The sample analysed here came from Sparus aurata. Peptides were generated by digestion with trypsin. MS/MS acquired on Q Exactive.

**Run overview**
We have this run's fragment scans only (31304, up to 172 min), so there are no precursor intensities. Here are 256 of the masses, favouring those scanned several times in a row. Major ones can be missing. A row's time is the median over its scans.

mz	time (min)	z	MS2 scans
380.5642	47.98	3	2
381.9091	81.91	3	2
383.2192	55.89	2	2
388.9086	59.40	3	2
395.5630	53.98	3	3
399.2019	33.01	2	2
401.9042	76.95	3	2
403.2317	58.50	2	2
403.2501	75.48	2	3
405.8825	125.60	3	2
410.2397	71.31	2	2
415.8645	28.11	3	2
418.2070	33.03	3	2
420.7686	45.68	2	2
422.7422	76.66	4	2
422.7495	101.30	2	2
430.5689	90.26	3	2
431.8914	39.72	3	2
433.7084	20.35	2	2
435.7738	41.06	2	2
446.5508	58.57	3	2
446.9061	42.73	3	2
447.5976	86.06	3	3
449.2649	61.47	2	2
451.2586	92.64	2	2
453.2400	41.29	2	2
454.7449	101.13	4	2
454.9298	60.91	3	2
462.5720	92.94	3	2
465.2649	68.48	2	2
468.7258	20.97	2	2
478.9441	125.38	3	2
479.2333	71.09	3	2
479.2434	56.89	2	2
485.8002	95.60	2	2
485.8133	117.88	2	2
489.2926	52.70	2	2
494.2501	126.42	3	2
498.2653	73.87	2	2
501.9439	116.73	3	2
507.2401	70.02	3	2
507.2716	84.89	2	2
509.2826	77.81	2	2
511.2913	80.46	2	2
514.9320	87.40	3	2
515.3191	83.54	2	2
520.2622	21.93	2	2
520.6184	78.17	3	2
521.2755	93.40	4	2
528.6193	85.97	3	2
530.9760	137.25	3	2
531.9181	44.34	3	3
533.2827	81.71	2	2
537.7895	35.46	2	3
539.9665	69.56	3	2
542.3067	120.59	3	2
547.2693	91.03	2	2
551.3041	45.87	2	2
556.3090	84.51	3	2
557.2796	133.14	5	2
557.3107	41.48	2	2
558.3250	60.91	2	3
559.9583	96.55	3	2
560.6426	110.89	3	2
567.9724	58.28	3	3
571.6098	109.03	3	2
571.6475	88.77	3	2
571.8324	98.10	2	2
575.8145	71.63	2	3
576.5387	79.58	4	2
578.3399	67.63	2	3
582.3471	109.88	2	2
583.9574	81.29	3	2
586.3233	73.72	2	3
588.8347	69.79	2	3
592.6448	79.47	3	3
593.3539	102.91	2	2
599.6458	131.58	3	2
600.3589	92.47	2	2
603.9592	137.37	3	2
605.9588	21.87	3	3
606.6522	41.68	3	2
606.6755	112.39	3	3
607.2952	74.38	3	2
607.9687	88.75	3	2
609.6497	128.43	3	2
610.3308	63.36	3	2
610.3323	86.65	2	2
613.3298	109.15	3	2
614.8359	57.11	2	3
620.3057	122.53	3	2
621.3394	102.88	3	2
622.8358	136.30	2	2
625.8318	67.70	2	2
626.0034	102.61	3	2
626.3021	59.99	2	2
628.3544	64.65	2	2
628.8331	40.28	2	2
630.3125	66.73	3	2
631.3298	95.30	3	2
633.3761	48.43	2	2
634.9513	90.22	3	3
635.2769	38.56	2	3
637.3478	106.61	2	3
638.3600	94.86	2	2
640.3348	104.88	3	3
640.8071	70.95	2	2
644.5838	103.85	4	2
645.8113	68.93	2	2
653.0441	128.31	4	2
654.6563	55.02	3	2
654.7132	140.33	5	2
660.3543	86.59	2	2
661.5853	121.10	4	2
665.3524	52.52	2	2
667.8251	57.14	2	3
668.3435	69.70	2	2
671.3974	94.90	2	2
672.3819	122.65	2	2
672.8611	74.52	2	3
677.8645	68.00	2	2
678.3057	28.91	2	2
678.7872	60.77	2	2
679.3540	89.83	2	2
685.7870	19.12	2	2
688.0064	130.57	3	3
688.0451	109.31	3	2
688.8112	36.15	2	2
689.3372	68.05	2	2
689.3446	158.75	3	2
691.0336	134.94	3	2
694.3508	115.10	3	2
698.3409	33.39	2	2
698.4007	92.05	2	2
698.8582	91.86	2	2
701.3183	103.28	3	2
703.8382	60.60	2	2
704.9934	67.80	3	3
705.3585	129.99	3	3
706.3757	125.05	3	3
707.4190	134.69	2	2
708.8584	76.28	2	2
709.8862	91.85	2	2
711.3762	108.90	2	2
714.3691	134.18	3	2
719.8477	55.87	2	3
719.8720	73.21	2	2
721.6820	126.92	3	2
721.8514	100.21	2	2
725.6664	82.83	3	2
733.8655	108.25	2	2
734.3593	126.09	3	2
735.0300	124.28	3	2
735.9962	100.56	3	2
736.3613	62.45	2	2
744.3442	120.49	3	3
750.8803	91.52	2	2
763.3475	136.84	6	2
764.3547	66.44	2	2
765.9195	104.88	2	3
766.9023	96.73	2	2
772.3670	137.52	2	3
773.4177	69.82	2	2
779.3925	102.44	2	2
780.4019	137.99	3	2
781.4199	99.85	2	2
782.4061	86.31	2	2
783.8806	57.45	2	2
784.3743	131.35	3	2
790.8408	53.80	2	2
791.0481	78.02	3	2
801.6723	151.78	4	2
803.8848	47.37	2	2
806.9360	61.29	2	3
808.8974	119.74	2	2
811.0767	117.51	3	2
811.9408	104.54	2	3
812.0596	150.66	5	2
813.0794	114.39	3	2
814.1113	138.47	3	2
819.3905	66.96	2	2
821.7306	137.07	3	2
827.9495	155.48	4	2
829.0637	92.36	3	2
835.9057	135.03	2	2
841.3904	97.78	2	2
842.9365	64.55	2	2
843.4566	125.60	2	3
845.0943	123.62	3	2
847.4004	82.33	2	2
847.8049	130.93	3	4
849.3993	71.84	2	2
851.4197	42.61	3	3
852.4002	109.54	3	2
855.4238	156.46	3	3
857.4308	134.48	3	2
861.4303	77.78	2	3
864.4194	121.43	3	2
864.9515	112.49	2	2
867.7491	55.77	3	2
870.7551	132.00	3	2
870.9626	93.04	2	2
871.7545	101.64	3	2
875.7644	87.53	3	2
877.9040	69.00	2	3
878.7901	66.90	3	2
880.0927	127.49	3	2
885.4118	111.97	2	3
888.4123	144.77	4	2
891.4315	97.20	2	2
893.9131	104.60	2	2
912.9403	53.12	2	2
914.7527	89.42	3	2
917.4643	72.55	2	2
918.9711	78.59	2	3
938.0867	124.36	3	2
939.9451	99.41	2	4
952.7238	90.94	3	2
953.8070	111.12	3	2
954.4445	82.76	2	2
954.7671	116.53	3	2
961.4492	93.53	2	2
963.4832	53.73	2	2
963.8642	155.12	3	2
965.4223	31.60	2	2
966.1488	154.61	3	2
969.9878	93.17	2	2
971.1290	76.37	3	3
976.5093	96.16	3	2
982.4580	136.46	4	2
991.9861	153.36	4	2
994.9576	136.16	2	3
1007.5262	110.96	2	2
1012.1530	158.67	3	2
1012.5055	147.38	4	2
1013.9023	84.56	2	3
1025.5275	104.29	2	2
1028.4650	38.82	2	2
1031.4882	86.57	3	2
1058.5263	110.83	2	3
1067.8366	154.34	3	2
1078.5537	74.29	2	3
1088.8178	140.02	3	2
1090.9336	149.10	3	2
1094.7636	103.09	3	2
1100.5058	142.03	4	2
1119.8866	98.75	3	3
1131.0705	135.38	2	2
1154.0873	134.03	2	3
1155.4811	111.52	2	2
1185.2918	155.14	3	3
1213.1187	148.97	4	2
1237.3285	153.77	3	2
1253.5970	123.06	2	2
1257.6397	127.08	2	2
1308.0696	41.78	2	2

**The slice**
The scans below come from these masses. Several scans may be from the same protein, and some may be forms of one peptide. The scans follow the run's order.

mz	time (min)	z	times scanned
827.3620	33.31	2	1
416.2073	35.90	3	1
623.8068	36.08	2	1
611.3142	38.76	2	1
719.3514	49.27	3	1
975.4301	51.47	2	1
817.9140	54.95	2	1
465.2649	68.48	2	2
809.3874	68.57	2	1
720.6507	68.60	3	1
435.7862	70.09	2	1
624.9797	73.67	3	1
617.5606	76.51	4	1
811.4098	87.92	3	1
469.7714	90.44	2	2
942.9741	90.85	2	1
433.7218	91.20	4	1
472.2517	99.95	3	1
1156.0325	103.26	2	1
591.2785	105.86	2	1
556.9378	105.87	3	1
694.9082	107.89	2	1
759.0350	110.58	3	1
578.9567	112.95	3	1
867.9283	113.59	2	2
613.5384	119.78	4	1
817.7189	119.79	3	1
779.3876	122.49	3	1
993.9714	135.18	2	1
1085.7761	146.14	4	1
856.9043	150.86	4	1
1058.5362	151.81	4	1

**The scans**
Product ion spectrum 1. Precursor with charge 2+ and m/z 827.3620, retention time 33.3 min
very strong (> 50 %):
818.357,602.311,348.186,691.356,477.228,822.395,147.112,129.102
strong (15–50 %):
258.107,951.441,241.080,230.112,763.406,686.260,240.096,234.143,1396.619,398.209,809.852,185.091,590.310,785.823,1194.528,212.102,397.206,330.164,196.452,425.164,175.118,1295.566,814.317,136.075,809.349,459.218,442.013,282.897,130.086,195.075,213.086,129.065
Peptide: QETTNEEMTIENSK
Confidence: high
Peak labels:
129.102  y1-H2O
130.086  y1-NH3
147.112  y1
230.112  a2
234.143  y2
240.096  b2-H2O
241.080  b2-NH3
258.107  b2
348.186  y3
459.218  y4-H2O
477.228  y4
590.310  y5
686.260  b6-NH3
691.356  y6
814.317  b7-H2O
818.357  parent-H2O^2
822.395  y7
951.441  y8
1194.528  y10
1295.566  y11
1396.619  y12

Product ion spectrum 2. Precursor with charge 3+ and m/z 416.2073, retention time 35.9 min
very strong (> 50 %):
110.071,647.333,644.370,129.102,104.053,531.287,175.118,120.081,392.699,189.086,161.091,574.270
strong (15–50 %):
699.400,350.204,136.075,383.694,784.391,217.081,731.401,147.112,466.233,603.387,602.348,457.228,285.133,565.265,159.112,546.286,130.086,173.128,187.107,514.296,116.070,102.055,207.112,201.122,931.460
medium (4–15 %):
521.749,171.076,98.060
Peptide: VSEFHTELER
Confidence: very high
Peak labels:
102.055  Imm-E
110.071  Imm-H
120.081  Imm-F
159.112  a2
175.118  y1
187.107  b2
189.086  internal SE-CO
217.081  internal SE
285.133  internal FH
383.694  y6-H2O^2
392.699  y6^2
457.228  y7-H2O^2
466.233  y7^2
521.749  y8-H2O^2
546.286  y4
565.265  y9-H2O^2
574.270  y9^2
647.333  y5
784.391  y6
931.460  y7

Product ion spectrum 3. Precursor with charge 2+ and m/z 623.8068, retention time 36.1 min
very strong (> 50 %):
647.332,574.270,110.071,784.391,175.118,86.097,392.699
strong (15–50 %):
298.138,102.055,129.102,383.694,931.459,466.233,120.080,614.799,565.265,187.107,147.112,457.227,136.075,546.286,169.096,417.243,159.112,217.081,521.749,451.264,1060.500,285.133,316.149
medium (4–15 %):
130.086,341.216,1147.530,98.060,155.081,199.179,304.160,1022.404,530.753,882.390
The same neutral mass as scan 2, in a different charge state and at about the same time. Shared peaks include that scan's y1, y4, y5, y6, y6^2, y7, y7^2 and y9^2.
Peptide: VSEFHTELER
Confidence: very high
Peak labels:
86.097  Imm-L/I
102.055  Imm-E
110.071  Imm-H
120.080  Imm-F
159.112  a2
169.096  b2-H2O
175.118  y1
187.107  b2
217.081  internal SE
285.133  internal FH
298.138  b3-H2O
304.160  y2
316.149  b3
383.694  y6-H2O^2
392.699  y6^2
417.243  y3
457.227  y7-H2O^2
466.233  y7^2
521.749  y8-H2O^2
530.753  y8^2
546.286  y4
565.265  y9-H2O^2
574.270  y9^2
614.799  parent-H2O^2
647.332  y5
784.391  y6
931.459  y7
1060.500  y8
1147.530  y9

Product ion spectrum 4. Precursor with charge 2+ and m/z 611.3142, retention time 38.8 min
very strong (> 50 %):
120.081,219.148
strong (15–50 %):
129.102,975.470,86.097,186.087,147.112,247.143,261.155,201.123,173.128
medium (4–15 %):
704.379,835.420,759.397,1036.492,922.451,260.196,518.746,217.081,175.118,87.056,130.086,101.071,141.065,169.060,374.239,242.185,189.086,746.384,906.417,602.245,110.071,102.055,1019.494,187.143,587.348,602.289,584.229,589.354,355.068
Peptide: FVSEGDGGVIKN
Confidence: high
Peak labels:
86.097  Imm-L/I
87.056  Imm-N
102.055  Imm-E
120.081  Imm-F
189.086  internal SE-CO
217.081  internal SE
219.148  a2
242.185  internal IK
247.143  b2
261.155  y2
374.239  y3
587.348  y6
759.397  y8
975.470  y10

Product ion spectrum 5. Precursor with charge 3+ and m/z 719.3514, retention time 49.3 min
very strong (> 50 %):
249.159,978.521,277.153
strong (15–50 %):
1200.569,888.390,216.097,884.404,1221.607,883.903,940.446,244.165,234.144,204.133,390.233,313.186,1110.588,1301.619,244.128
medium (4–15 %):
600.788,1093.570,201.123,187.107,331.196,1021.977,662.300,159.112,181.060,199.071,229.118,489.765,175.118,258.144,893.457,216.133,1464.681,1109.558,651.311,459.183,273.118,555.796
Peptide: IYISNTYTPSKPEGEEAEK
Confidence: high
Peak labels:
201.123  internal IS
216.097  internal NT
216.133  internal SK
249.159  a2
258.144  y2-H2O
277.153  b2
313.186  internal PSK
390.233  b3
600.788  y11^2
651.311  y12^2
662.300  y6
883.903  y16^2
884.404  y16^2 iso1
888.390  y8
940.446  y17^2
1021.977  y18^2
1200.569  y11
1301.619  y12
1464.681  y13

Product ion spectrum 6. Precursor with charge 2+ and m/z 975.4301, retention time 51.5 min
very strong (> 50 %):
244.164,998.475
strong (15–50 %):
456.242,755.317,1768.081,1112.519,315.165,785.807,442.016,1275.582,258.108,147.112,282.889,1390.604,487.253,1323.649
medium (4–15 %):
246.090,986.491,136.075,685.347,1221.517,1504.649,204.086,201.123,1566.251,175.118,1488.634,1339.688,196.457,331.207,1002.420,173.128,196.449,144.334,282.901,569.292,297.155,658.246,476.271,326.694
Peptide: LSNMNDYNPESTQPDPK
Confidence: very high
Peak labels:
136.075  Imm-Y
147.112  y1
173.128  a2
201.123  b2
244.164  y2
246.090  internal NM
297.155  b3-H2O
315.165  b3
456.242  y4
658.246  b6-NH3
685.347  y6
998.475  y9
1112.519  y10
1275.582  y11
1390.604  y12
1504.649  y13

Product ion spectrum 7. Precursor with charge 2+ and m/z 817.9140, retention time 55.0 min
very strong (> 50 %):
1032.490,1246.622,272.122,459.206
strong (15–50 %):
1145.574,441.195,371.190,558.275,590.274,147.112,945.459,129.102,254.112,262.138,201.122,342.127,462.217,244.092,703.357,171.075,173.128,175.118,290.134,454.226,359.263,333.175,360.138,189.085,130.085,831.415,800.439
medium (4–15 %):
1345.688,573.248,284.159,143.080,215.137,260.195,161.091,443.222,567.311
Peptide: TSTVTLSNQIQEADK
Confidence: very high
Peak labels:
129.102  y1-H2O
130.085  y1-NH3
147.112  y1
161.091  a2
171.075  b2-H2O
173.128  internal TV-CO
189.085  b2
201.122  internal TV
215.137  internal TL
262.138  y2
272.122  b3-H2O
290.134  b3
333.175  y3
371.190  b4-H2O
443.222  internal LSNQ
462.217  y4
573.248  y5-NH3
590.274  y5
703.357  y6
831.415  y7
945.459  y8
1032.490  y9
1145.574  y10
1246.622  y11
1345.688  y12

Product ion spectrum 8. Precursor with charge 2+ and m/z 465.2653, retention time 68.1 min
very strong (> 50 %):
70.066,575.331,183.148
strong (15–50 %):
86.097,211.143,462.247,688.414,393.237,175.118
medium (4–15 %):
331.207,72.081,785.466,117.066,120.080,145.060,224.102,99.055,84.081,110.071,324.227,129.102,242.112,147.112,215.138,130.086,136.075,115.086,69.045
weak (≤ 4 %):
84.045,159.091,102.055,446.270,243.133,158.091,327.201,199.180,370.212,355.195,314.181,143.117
Peptide: GSPLLMGVR
Confidence: very high
Peak labels:
70.066  Imm-P
72.081  Imm-V
86.097  Imm-L/I
117.066  a2
145.060  b2
158.091  y1-NH3
175.118  y1
183.148  internal PL-CO
211.143  internal PL
224.102  b3-H2O
242.112  b3
314.181  y3-NH3
324.227  internal PLL
327.201  a4
331.207  y3
355.195  b4
393.237  y7^2
462.247  y4
575.331  y5
688.414  y6
785.466  y7

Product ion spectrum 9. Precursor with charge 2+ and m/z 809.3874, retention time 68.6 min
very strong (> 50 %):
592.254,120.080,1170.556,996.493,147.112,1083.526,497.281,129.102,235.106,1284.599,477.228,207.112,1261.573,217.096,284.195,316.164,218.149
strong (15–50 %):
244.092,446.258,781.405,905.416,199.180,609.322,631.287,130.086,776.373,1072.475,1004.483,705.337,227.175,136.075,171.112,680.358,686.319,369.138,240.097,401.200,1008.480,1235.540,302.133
Peptide: FSVNSSSQTAYDIAK
Confidence: very high
Peak labels:
120.080  Imm-F
129.102  y1-H2O
130.086  y1-NH3
136.075  Imm-Y
147.112  y1
207.112  a2
217.096  b2-H2O
218.149  y2
235.106  b2
316.164  b3-H2O
446.258  y4
609.322  y5
680.358  y6
781.405  y7
996.493  y9
1083.526  y10
1170.556  y11
1284.599  y12

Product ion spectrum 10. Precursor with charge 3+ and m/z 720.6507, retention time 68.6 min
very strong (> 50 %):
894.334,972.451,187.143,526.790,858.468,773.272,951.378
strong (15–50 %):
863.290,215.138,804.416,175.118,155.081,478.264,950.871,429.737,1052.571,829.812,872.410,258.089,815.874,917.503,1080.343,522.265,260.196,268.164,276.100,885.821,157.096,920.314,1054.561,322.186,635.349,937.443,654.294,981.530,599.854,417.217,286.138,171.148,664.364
Peptide: SDRC[+57.0215]DNDGC[+57.0215]VNHDLELLK
Confidence: high
Peak labels:
187.143  y3^2
260.196  y2
773.272  b13^2
829.812  b14^2
863.290  b7
885.821  b15-NH3^2
894.334  b15^2
920.314  b8
950.871  b16^2
951.378  b16^2 iso1
981.530  y8
1080.343  b9

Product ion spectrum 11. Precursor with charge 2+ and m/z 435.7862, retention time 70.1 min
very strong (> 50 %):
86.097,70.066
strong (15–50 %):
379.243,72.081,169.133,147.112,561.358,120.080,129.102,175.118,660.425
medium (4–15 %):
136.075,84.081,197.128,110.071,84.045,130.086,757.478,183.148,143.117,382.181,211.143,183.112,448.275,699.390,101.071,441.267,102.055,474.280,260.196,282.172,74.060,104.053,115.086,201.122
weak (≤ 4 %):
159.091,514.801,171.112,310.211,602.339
Peptide: LPVLSTIK
Confidence: very high
Peak labels:
70.066  Imm-P
72.081  Imm-V
74.060  Imm-T
84.081  Imm-K-NH3
86.097  Imm-L/I
129.102  y1-H2O
130.086  y1-NH3
147.112  y1
169.133  internal PV-CO
183.112  internal LS-H2O
183.148  a2
197.128  internal PV
201.122  internal LS
211.143  b2
260.196  y2
310.211  b3
379.243  y7^2
448.275  y4
561.358  y5
660.425  y6
757.478  y7

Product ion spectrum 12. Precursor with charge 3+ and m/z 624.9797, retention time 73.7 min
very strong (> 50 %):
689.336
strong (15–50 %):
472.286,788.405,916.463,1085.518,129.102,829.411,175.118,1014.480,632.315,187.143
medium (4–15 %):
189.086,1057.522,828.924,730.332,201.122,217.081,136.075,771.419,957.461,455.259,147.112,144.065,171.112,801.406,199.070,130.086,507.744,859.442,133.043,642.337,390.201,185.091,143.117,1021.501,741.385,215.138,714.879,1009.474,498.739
Peptide: DTDLREVQGAVGC[+57.0215]PSIR
Confidence: very high
Peak labels:
133.043  Imm-C(cam)
143.117  internal AV-CO
171.112  internal AV
175.118  y1
185.091  internal PS
189.086  a2
199.070  b2-H2O
201.122  internal SI
217.081  b2
455.259  y4-NH3
472.286  y4
498.739  b9-H2O^2
507.744  b9^2
632.315  y5
689.336  y6
730.332  b6
771.419  y14^2
788.405  y7
828.924  y15^2
859.442  y8
916.463  y9
957.461  b8
1014.480  b9
1057.522  a10
1085.518  b10

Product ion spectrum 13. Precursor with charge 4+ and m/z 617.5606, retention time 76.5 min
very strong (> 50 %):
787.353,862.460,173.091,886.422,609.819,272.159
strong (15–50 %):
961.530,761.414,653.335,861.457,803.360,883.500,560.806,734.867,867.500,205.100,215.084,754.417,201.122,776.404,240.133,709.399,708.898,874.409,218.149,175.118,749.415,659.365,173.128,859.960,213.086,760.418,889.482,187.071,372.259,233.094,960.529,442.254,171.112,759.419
Peptide: MTATGTGENSTVAEHLIAQHSAIK
Confidence: high
Peak labels:
201.122  y4-NH3^2
205.100  a2
215.084  b2-H2O
233.094  b2
659.365  y12^2
708.898  y13^2
709.399  y13^2 iso1
754.417  y7
759.419  y14^2
859.960  y16^2
867.500  y8

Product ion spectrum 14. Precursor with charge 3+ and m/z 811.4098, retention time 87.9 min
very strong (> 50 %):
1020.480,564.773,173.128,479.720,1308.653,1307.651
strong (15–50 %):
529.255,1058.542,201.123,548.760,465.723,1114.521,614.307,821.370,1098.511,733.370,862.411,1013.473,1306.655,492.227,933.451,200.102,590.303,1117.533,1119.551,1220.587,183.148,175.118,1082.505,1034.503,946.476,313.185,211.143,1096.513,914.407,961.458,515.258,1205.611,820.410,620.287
Peptide: IRYESGDHVAVFPTNDSALVNK
Confidence: high
Peak labels:
479.720  b8^2
529.255  b9^2
564.773  b10^2
614.307  b11^2
821.370  b7
1058.542  y10
1205.611  y11

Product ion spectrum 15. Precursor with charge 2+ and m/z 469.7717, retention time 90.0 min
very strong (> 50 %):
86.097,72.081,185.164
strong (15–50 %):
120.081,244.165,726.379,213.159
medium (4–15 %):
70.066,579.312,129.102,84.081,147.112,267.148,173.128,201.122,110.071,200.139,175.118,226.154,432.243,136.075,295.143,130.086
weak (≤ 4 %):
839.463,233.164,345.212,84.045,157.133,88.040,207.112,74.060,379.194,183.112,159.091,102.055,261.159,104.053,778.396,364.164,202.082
Peptide: VLFFSTPK
Confidence: very high
Peak labels:
70.066  Imm-P
72.081  Imm-V
74.060  Imm-T
84.081  Imm-K-NH3
86.097  Imm-L/I
120.081  Imm-F
129.102  y1-H2O
130.086  y1-NH3
147.112  y1
185.164  a2
213.159  b2
226.154  y2-H2O
233.164  internal LF-CO
244.165  y2
261.159  internal LF
267.148  internal FF-CO
295.143  internal FF
345.212  y3
432.243  y4
579.312  y5
726.379  y6
839.463  y7

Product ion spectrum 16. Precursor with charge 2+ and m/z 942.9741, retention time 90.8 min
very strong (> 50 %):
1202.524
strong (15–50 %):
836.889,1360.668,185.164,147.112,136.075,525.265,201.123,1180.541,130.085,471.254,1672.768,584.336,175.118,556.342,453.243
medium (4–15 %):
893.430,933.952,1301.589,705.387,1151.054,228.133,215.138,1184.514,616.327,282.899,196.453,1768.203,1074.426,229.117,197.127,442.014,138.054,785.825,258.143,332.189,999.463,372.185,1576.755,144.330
Peptide: unassigned

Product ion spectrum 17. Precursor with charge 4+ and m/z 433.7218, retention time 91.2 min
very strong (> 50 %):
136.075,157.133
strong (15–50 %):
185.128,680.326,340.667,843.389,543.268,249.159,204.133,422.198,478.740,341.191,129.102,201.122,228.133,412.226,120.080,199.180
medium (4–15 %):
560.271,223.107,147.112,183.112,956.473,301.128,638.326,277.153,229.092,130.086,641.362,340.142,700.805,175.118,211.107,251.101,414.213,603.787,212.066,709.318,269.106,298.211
Peptide: ALLNNSYLYHMAHGK
Confidence: very high
Peak labels:
129.102  y1-H2O
130.086  y1-NH3
136.075  Imm-Y
147.112  y1
157.133  a2
185.128  b2
204.133  y2
223.107  internal SY-CO
228.133  internal LN
229.092  internal NN
249.159  internal YL-CO
251.101  internal SY
269.106  internal HM
277.153  internal YL
298.211  b3
301.128  internal YH
340.142  internal HMA
340.667  y6^2
341.191  y3
412.226  y4
414.213  internal LYH
422.198  y7^2
478.740  y8^2
543.268  y5
560.271  y9^2
603.787  y10^2
680.326  y6
709.318  y12-NH3^2
843.389  y7
956.473  y8

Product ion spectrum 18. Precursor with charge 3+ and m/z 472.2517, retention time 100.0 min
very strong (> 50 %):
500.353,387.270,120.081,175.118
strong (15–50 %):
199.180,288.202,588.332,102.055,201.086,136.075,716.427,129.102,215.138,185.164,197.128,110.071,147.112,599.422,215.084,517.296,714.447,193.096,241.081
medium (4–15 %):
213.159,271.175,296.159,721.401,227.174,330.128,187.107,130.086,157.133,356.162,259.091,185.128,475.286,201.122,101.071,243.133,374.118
Peptide: EIAEEEDVLVLR
Confidence: very high
Peak labels:
102.055  a1
157.133  internal IA-CO
175.118  y1
185.128  internal IA
185.164  internal VL-CO
201.086  internal AE
213.159  internal VL
215.138  a2
241.081  internal EE-H2O
243.133  b2
259.091  internal EE
271.175  y2-NH3
288.202  y2
296.159  b3-H2O
330.128  internal AEE
374.118  internal EED
387.270  y3
500.353  y4
599.422  y5
714.447  y6

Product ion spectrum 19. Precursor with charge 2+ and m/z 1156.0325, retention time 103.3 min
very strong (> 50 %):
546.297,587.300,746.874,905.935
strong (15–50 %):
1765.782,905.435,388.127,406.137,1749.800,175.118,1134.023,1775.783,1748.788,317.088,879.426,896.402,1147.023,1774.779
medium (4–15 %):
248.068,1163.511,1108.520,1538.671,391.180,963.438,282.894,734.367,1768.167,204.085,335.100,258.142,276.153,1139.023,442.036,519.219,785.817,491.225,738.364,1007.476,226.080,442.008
Peptide: SC[+57.0215]SALPRADQDTC[+57.0215]LFPVDEK as its M+2 isotope
Confidence: low
Alternative assignments: SC[+57.0215]SALPRADQ[+0.9840]DTC[+57.0215]LFPVDEK as its M+1 isotope - low
The 1 Da shift has two readings: isotope or deamidation.
Peak labels for the first candidate:
248.068  b2
258.142  y2-H2O
276.153  y2
317.088  b3-H2O
335.100  b3
388.127  b4-H2O
391.180  y3
406.137  b4
491.225  a5
519.219  b5
587.300  y5
734.367  y6
1007.476  y8
1108.520  y9

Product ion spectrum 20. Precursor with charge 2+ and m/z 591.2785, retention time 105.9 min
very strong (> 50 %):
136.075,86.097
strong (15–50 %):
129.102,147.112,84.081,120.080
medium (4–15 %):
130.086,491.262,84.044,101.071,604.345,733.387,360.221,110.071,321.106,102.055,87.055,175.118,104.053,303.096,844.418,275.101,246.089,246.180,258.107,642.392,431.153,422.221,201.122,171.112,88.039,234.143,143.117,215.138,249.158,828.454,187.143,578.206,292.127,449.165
Peptide: unidentified

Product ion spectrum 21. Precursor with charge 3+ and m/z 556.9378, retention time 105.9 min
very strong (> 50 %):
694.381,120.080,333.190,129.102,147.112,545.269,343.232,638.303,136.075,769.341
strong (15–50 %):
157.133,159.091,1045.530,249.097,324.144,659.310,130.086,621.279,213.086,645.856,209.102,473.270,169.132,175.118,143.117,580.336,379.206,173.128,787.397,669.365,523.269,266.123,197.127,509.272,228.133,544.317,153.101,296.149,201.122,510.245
Peptide: QHIMQMLQNPDWK
Confidence: very high
Peak labels:
129.102  y1-H2O
130.086  y1-NH3
147.112  y1
159.091  Imm-W
249.097  b2-NH3
266.123  b2
333.190  y2
379.206  b3
510.245  b4
545.269  y4
621.279  b5-NH3
638.303  b5
659.310  y5
769.341  b6

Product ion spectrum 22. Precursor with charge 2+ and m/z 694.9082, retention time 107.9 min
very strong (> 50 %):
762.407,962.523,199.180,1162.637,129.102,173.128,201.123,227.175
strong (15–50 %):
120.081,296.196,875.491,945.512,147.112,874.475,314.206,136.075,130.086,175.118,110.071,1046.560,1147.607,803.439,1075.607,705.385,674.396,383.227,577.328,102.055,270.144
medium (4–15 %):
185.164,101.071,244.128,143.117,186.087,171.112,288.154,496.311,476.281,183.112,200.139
Peptide: LLSLSLGQTSLTR
Confidence: very high
Peak labels:
101.071  Imm-Q
143.117  internal LG-CO
171.112  internal LG
173.128  internal LS-CO
175.118  y1
183.112  internal LS-H2O
186.087  internal GQ
199.180  a2
201.123  internal LS
227.175  b2
270.144  internal SLS-H2O
288.154  internal SLS
296.196  b3-H2O
314.206  b3
476.281  y4
496.311  b5-H2O
577.328  y5
705.385  y6
762.407  y7
875.491  y8
962.523  y9
1075.607  y10
1162.637  y11
Probable co-eluting peptide: SGVTTAAEWSLLR (2+), giving b3 244.128, y5 674.396, y6 803.439, y7 874.475, y8 945.512, y9 1046.560, y10 1147.607

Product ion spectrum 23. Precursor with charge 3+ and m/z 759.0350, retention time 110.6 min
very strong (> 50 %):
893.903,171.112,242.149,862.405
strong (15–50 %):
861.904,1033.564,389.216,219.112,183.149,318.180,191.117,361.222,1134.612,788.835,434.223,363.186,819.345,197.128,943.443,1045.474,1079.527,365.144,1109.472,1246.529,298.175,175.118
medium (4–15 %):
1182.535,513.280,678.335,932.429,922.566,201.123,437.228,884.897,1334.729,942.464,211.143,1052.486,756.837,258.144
Peptide: unassigned

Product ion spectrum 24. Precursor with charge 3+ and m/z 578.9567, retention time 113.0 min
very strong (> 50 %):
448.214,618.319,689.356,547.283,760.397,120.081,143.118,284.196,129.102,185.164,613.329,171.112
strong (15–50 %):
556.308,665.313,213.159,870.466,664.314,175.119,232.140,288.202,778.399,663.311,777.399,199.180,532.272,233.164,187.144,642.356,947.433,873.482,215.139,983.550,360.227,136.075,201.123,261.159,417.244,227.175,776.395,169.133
Peptide: VIFLEDDDVAAVSEGR
Confidence: very high
Peak labels:
120.081  Imm-F
175.119  y1
185.164  a2
213.159  b2
232.140  y2
360.227  b3
448.214  y4
547.283  y5
618.319  y6
689.356  y7
947.433  b8

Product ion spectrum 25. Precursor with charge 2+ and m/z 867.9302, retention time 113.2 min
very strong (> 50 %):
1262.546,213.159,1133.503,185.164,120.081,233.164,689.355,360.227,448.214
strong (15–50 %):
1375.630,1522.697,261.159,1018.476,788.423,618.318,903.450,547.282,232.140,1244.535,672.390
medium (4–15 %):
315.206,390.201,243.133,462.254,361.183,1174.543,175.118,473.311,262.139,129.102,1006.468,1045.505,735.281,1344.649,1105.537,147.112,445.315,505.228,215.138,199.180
Same neutral mass as scan 24, in a different charge state and at about the same time. Shared peaks include scan 24's b2, b3, y1, y2, y4, y5, y6 and y7.
Peptide: VIFLEDDDVAAVSEGR
Confidence: very high
Peak labels:
120.081  Imm-F
175.118  y1
185.164  a2
213.159  b2
215.138  internal LE-CO
232.140  y2
233.164  internal IF-CO
243.133  internal LE
261.159  internal IF
360.227  b3
361.183  y3
390.201  internal FLE
445.315  a4
448.214  y4
473.311  b4
505.228  internal FLED
547.282  y5
618.318  y6
689.355  y7
788.423  y8
903.450  y9
1018.476  y10
1133.503  y11
1244.535  y12-H2O
1262.546  y12
1375.630  y13
1522.697  y14

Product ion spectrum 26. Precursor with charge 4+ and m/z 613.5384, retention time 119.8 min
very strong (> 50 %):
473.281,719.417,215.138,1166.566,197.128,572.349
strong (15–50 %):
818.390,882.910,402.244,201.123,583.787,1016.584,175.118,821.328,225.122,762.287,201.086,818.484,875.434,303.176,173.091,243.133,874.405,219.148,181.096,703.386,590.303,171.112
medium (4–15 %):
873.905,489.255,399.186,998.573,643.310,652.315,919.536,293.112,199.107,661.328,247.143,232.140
Peptide: ELESDIEGFQHPGHGDLTGWAR
Confidence: high
Peak labels:
175.118  y1
215.138  a2
225.122  b2-H2O
243.133  b2
489.255  y4
583.787  y11^2
590.303  y5
643.310  y12-H2O^2
652.315  y12^2
703.386  y6
818.390  y15^2
873.905  y16-H2O^2
874.405  y16-NH3^2
875.434  y8
882.910  y16^2
1166.566  y11
Probable co-eluting peptide: AEYEGDGVPTVFVAVAGR (3+), giving b2 201.086, y2 232.140, y3 303.176, y4 402.244, y5 473.281, y6 572.349, y7 719.417, y8 818.484, b8 821.328, y9 919.536, y10 1016.584

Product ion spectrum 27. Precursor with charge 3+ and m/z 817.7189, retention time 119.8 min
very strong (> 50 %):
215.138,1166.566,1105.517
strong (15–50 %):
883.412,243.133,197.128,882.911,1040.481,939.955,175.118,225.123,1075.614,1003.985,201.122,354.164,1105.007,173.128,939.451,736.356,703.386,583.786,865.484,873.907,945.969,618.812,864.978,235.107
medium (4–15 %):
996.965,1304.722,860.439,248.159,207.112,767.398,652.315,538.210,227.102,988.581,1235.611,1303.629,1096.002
Same neutral mass as scan 26, at another charge and at about the same time. Recurring here: scan 26's b2, y1, y6, y11, y11^2, y12^2 and y16^2.
Peptide: ELESDIEGFQHPGHGDLTGWAR
Confidence: high
Peak labels:
175.118  y1
215.138  a2
225.123  b2-H2O
243.133  b2
354.164  b3-H2O
583.786  y11^2
652.315  y12^2
703.386  y6
873.907  y16-H2O^2
882.911  y16^2
883.412  y16^2 iso1
939.451  y17^2
939.955  y17^2 iso1
996.965  y18^2
1040.481  y19^2
1096.002  y20-H2O^2
1105.007  y20^2
1166.566  y11
1303.629  y12

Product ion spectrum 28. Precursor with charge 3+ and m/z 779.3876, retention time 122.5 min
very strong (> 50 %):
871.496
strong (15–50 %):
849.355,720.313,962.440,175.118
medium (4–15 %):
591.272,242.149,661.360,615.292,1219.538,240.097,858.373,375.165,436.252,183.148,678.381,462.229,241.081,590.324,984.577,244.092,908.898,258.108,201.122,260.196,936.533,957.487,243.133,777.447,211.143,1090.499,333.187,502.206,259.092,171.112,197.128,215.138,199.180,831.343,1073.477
Peptide: SSTMNSQEPYNILPLASSQIR
Confidence: high
Peak labels:
175.118  y1
258.108  b3-H2O
375.165  internal PYN
436.252  y8^2
590.324  y5
661.360  y6
871.496  y8
984.577  y9

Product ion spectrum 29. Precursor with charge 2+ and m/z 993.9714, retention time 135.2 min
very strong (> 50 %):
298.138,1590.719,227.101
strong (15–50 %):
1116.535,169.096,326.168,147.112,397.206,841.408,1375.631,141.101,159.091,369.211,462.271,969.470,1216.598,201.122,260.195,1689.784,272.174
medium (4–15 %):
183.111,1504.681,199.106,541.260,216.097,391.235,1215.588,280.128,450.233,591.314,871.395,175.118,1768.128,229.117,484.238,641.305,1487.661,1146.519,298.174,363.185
Peptide: APEVSQC[+57.0215]VFQSYEAMLK
Confidence: very high
Peak labels:
141.101  a2
147.112  y1
169.096  b2
199.106  internal PE-CO
201.122  internal EV-CO
216.097  internal SQ
227.101  internal PE
229.117  internal EV
260.195  y2
280.128  b3-H2O
298.138  b3
326.168  internal PEV
369.211  a4
391.235  y3
397.206  b4
462.271  y4
484.238  b5
541.260  internal PEVSQ
591.314  y5
841.408  y7
871.395  b8
969.470  y8
1116.535  y9
1146.519  b10
1375.631  y11
1590.719  y13
1689.784  y14

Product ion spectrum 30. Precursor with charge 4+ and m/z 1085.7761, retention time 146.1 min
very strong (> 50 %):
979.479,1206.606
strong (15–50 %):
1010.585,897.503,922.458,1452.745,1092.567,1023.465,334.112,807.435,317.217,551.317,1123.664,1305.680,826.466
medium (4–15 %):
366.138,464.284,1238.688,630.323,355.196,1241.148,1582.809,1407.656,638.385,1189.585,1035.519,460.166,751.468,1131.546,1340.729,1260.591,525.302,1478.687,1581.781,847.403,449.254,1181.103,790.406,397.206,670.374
Peptide: TASIKPEVALLDTQDMENISEDDGWEFVNLGDQQSFGIK
Confidence: high
Peak labels:
317.217  y3
355.196  b4-H2O
397.206  internal PEVA
449.254  b9^2
460.166  internal DTQD
464.284  y4
551.317  y5
670.374  b13^2
790.406  y7-NH3
807.435  y7
826.466  b8
897.503  b9
922.458  y8
979.479  y9
1010.585  b10
1035.519  b19^2
1092.567  y10
1123.664  b11
1189.585  y11-NH3
1206.606  y11
1238.688  b12
1305.680  y12
1452.745  y13
1581.781  y14
1582.809  b15

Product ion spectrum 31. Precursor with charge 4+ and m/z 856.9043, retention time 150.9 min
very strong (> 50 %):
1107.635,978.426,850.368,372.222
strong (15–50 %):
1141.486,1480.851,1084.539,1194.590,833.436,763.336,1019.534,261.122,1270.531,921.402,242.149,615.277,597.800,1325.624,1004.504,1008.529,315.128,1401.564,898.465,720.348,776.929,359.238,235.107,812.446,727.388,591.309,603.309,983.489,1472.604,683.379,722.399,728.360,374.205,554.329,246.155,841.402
Peptide: MLGAHIVGTGAGEMINEAALAM[+15.9949]EYGASC[+57.0215]EDIAR
Confidence: moderate
Alternative assignments: MLGAHIVGTGAGEM[+15.9949]INEAALAMEYGASC[+57.0215]EDIAR - very low
The fragments leave the site open.
Peak labels for the first candidate:
242.149  internal LGA
246.155  y2
315.128  internal NEA
359.238  y3
597.800  b13^2
603.309  y5
722.399  b7
763.336  y6
841.402  b17^2
850.368  y7
921.402  y8
978.426  y9
1004.504  b21^2
1008.529  b11
1141.486  y10
1194.590  b13
1270.531  y11
1325.624  b14

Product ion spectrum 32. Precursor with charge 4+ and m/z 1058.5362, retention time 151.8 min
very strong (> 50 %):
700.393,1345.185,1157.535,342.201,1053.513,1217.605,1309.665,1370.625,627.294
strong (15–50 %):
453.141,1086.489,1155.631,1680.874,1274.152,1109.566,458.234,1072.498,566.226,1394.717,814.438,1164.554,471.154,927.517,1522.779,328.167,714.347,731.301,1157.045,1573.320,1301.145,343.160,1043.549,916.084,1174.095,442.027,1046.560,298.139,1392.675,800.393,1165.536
Peptide: DLISDSNPM[+15.9949]VVANAVAALSEIAESHPNSNLLDLNPQTINK
Confidence: high
Peak labels:
342.201  b3
343.160  internal DLN
700.393  y6
814.438  y7
927.517  y8
1109.566  y20^2
1155.631  y10
1174.095  y21^2
1217.605  y22^2
1274.152  y23^2
1301.145  y24-NH3^2
1309.665  y24^2
1345.185  y25^2
1394.717  y26^2
1522.779  y29^2
1680.874  y15

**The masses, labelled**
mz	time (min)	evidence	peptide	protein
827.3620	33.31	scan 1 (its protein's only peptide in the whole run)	QETTNEEMTIENSK	ZW10 (rests on one peptide)
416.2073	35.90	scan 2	VSEFHTELER	PSMD8
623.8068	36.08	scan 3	VSEFHTELER	PSMD8
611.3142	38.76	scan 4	FVSEGDGGVIKN	pdcd4a
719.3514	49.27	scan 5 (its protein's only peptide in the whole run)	IYISNTYTPSKPEGEEAEK	SMARCD2 (rests on one peptide)
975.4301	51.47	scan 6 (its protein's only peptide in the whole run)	LSNMNDYNPESTQPDPK	leng9 (rests on one peptide)
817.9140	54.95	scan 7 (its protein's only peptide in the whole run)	TSTVTLSNQIQEADK	dok1a (rests on one peptide)
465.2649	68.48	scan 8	GSPLLMGVR	GFPT1
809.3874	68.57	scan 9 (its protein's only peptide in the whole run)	FSVNSSSQTAYDIAK	NUDT12 (rests on one peptide)
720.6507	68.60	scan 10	SDRC[+57.0215]DNDGC[+57.0215]VNHDLELLK	si:ch211-212k18.15
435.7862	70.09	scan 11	LPVLSTIK	COPS6
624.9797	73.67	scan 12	DTDLREVQGAVGC[+57.0215]PSIR	si:ch211-212k18.15
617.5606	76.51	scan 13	MTATGTGENSTVAEHLIAQHSAIK	COPS6
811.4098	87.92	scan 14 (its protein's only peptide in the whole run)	IRYESGDHVAVFPTNDSALVNK	POR (rests on one peptide)
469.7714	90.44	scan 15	VLFFSTPK	PSMD8
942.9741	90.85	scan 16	unknown	-
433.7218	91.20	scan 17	ALLNNSYLYHMAHGK	DLD
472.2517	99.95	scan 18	EIAEEEDVLVLR	P4HB
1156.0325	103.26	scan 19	SC[+57.0215]SALPRADQDTC[+57.0215]LFPVDEK as its M+2 isotope (uncertain)	GFPT1
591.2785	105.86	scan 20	unknown	-
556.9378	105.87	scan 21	QHIMQMLQNPDWK	IPO5
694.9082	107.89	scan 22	LLSLSLGQTSLTR	MCMBP
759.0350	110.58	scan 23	unknown	-
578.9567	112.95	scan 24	VIFLEDDDVAAVSEGR	GFPT1
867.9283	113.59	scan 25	VIFLEDDDVAAVSEGR	GFPT1
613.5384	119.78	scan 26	ELESDIEGFQHPGHGDLTGWAR	UNG
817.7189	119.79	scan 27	ELESDIEGFQHPGHGDLTGWAR	UNG
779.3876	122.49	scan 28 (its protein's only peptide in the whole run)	SSTMNSQEPYNILPLASSQIR	COG1 (rests on one peptide)
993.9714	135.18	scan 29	APEVSQC[+57.0215]VFQSYEAMLK	AP1B1
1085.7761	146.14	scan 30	TASIKPEVALLDTQDMENISEDDGWEFVNLGDQQSFGIK	IPO5
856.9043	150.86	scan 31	MLGAHIVGTGAGEMINEAALAM[+15.9949]EYGASC[+57.0215]EDIAR (site uncertain)	DLD
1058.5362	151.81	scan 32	DLISDSNPM[+15.9949]VVANAVAALSEIAESHPNSNLLDLNPQTINK	AP1B1

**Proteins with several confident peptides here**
- Scans 2, 3 and 15: 2 peptides of 26S proteasome non-ATPase regulatory subunit 8 (PSMD8, A0A671XM59). These scans cover residues 120-129 and 205-212 of its 265 residues.
- Scans 8, 19, 24 and 25: 3 peptides of glutamine--fructose-6-phosphate transaminase (isomerizing) (GFPT1, A0A671UJ77). These scans cover residues 204-212, 235-254 and 274-289 of its 682 residues.
- Scans 10 and 12: 2 peptides of Probable E3 ubiquitin-protein ligase ARI5 (si:ch211-212k18.15, A0A671V2J0). These scans cover residues 193-210 and 214-230 of its 296 residues.
- Scans 11 and 13: 2 peptides of COP9 signalosome complex subunit 6 (COPS6, A0A671Y379). These scans cover residues 207-230 and 268-275 of its 328 residues.
- Scans 17 and 31: 2 peptides of Dihydrolipoyl dehydrogenase (DLD, A0A671UEK6). These scans cover residues 89-103 and 449-481 of its 508 residues.
- Scans 21 and 30: 2 peptides of Karyopherin (importin) beta 3 (IPO5, A0A671UIE3). These scans cover residues 362-374 and 634-672 of its 1099 residues.
- Scans 29 and 32: 2 peptides of AP complex subunit beta (AP1B1, A0A671V489). These scans cover residues 184-223 and 985-1001 of its 1002 residues.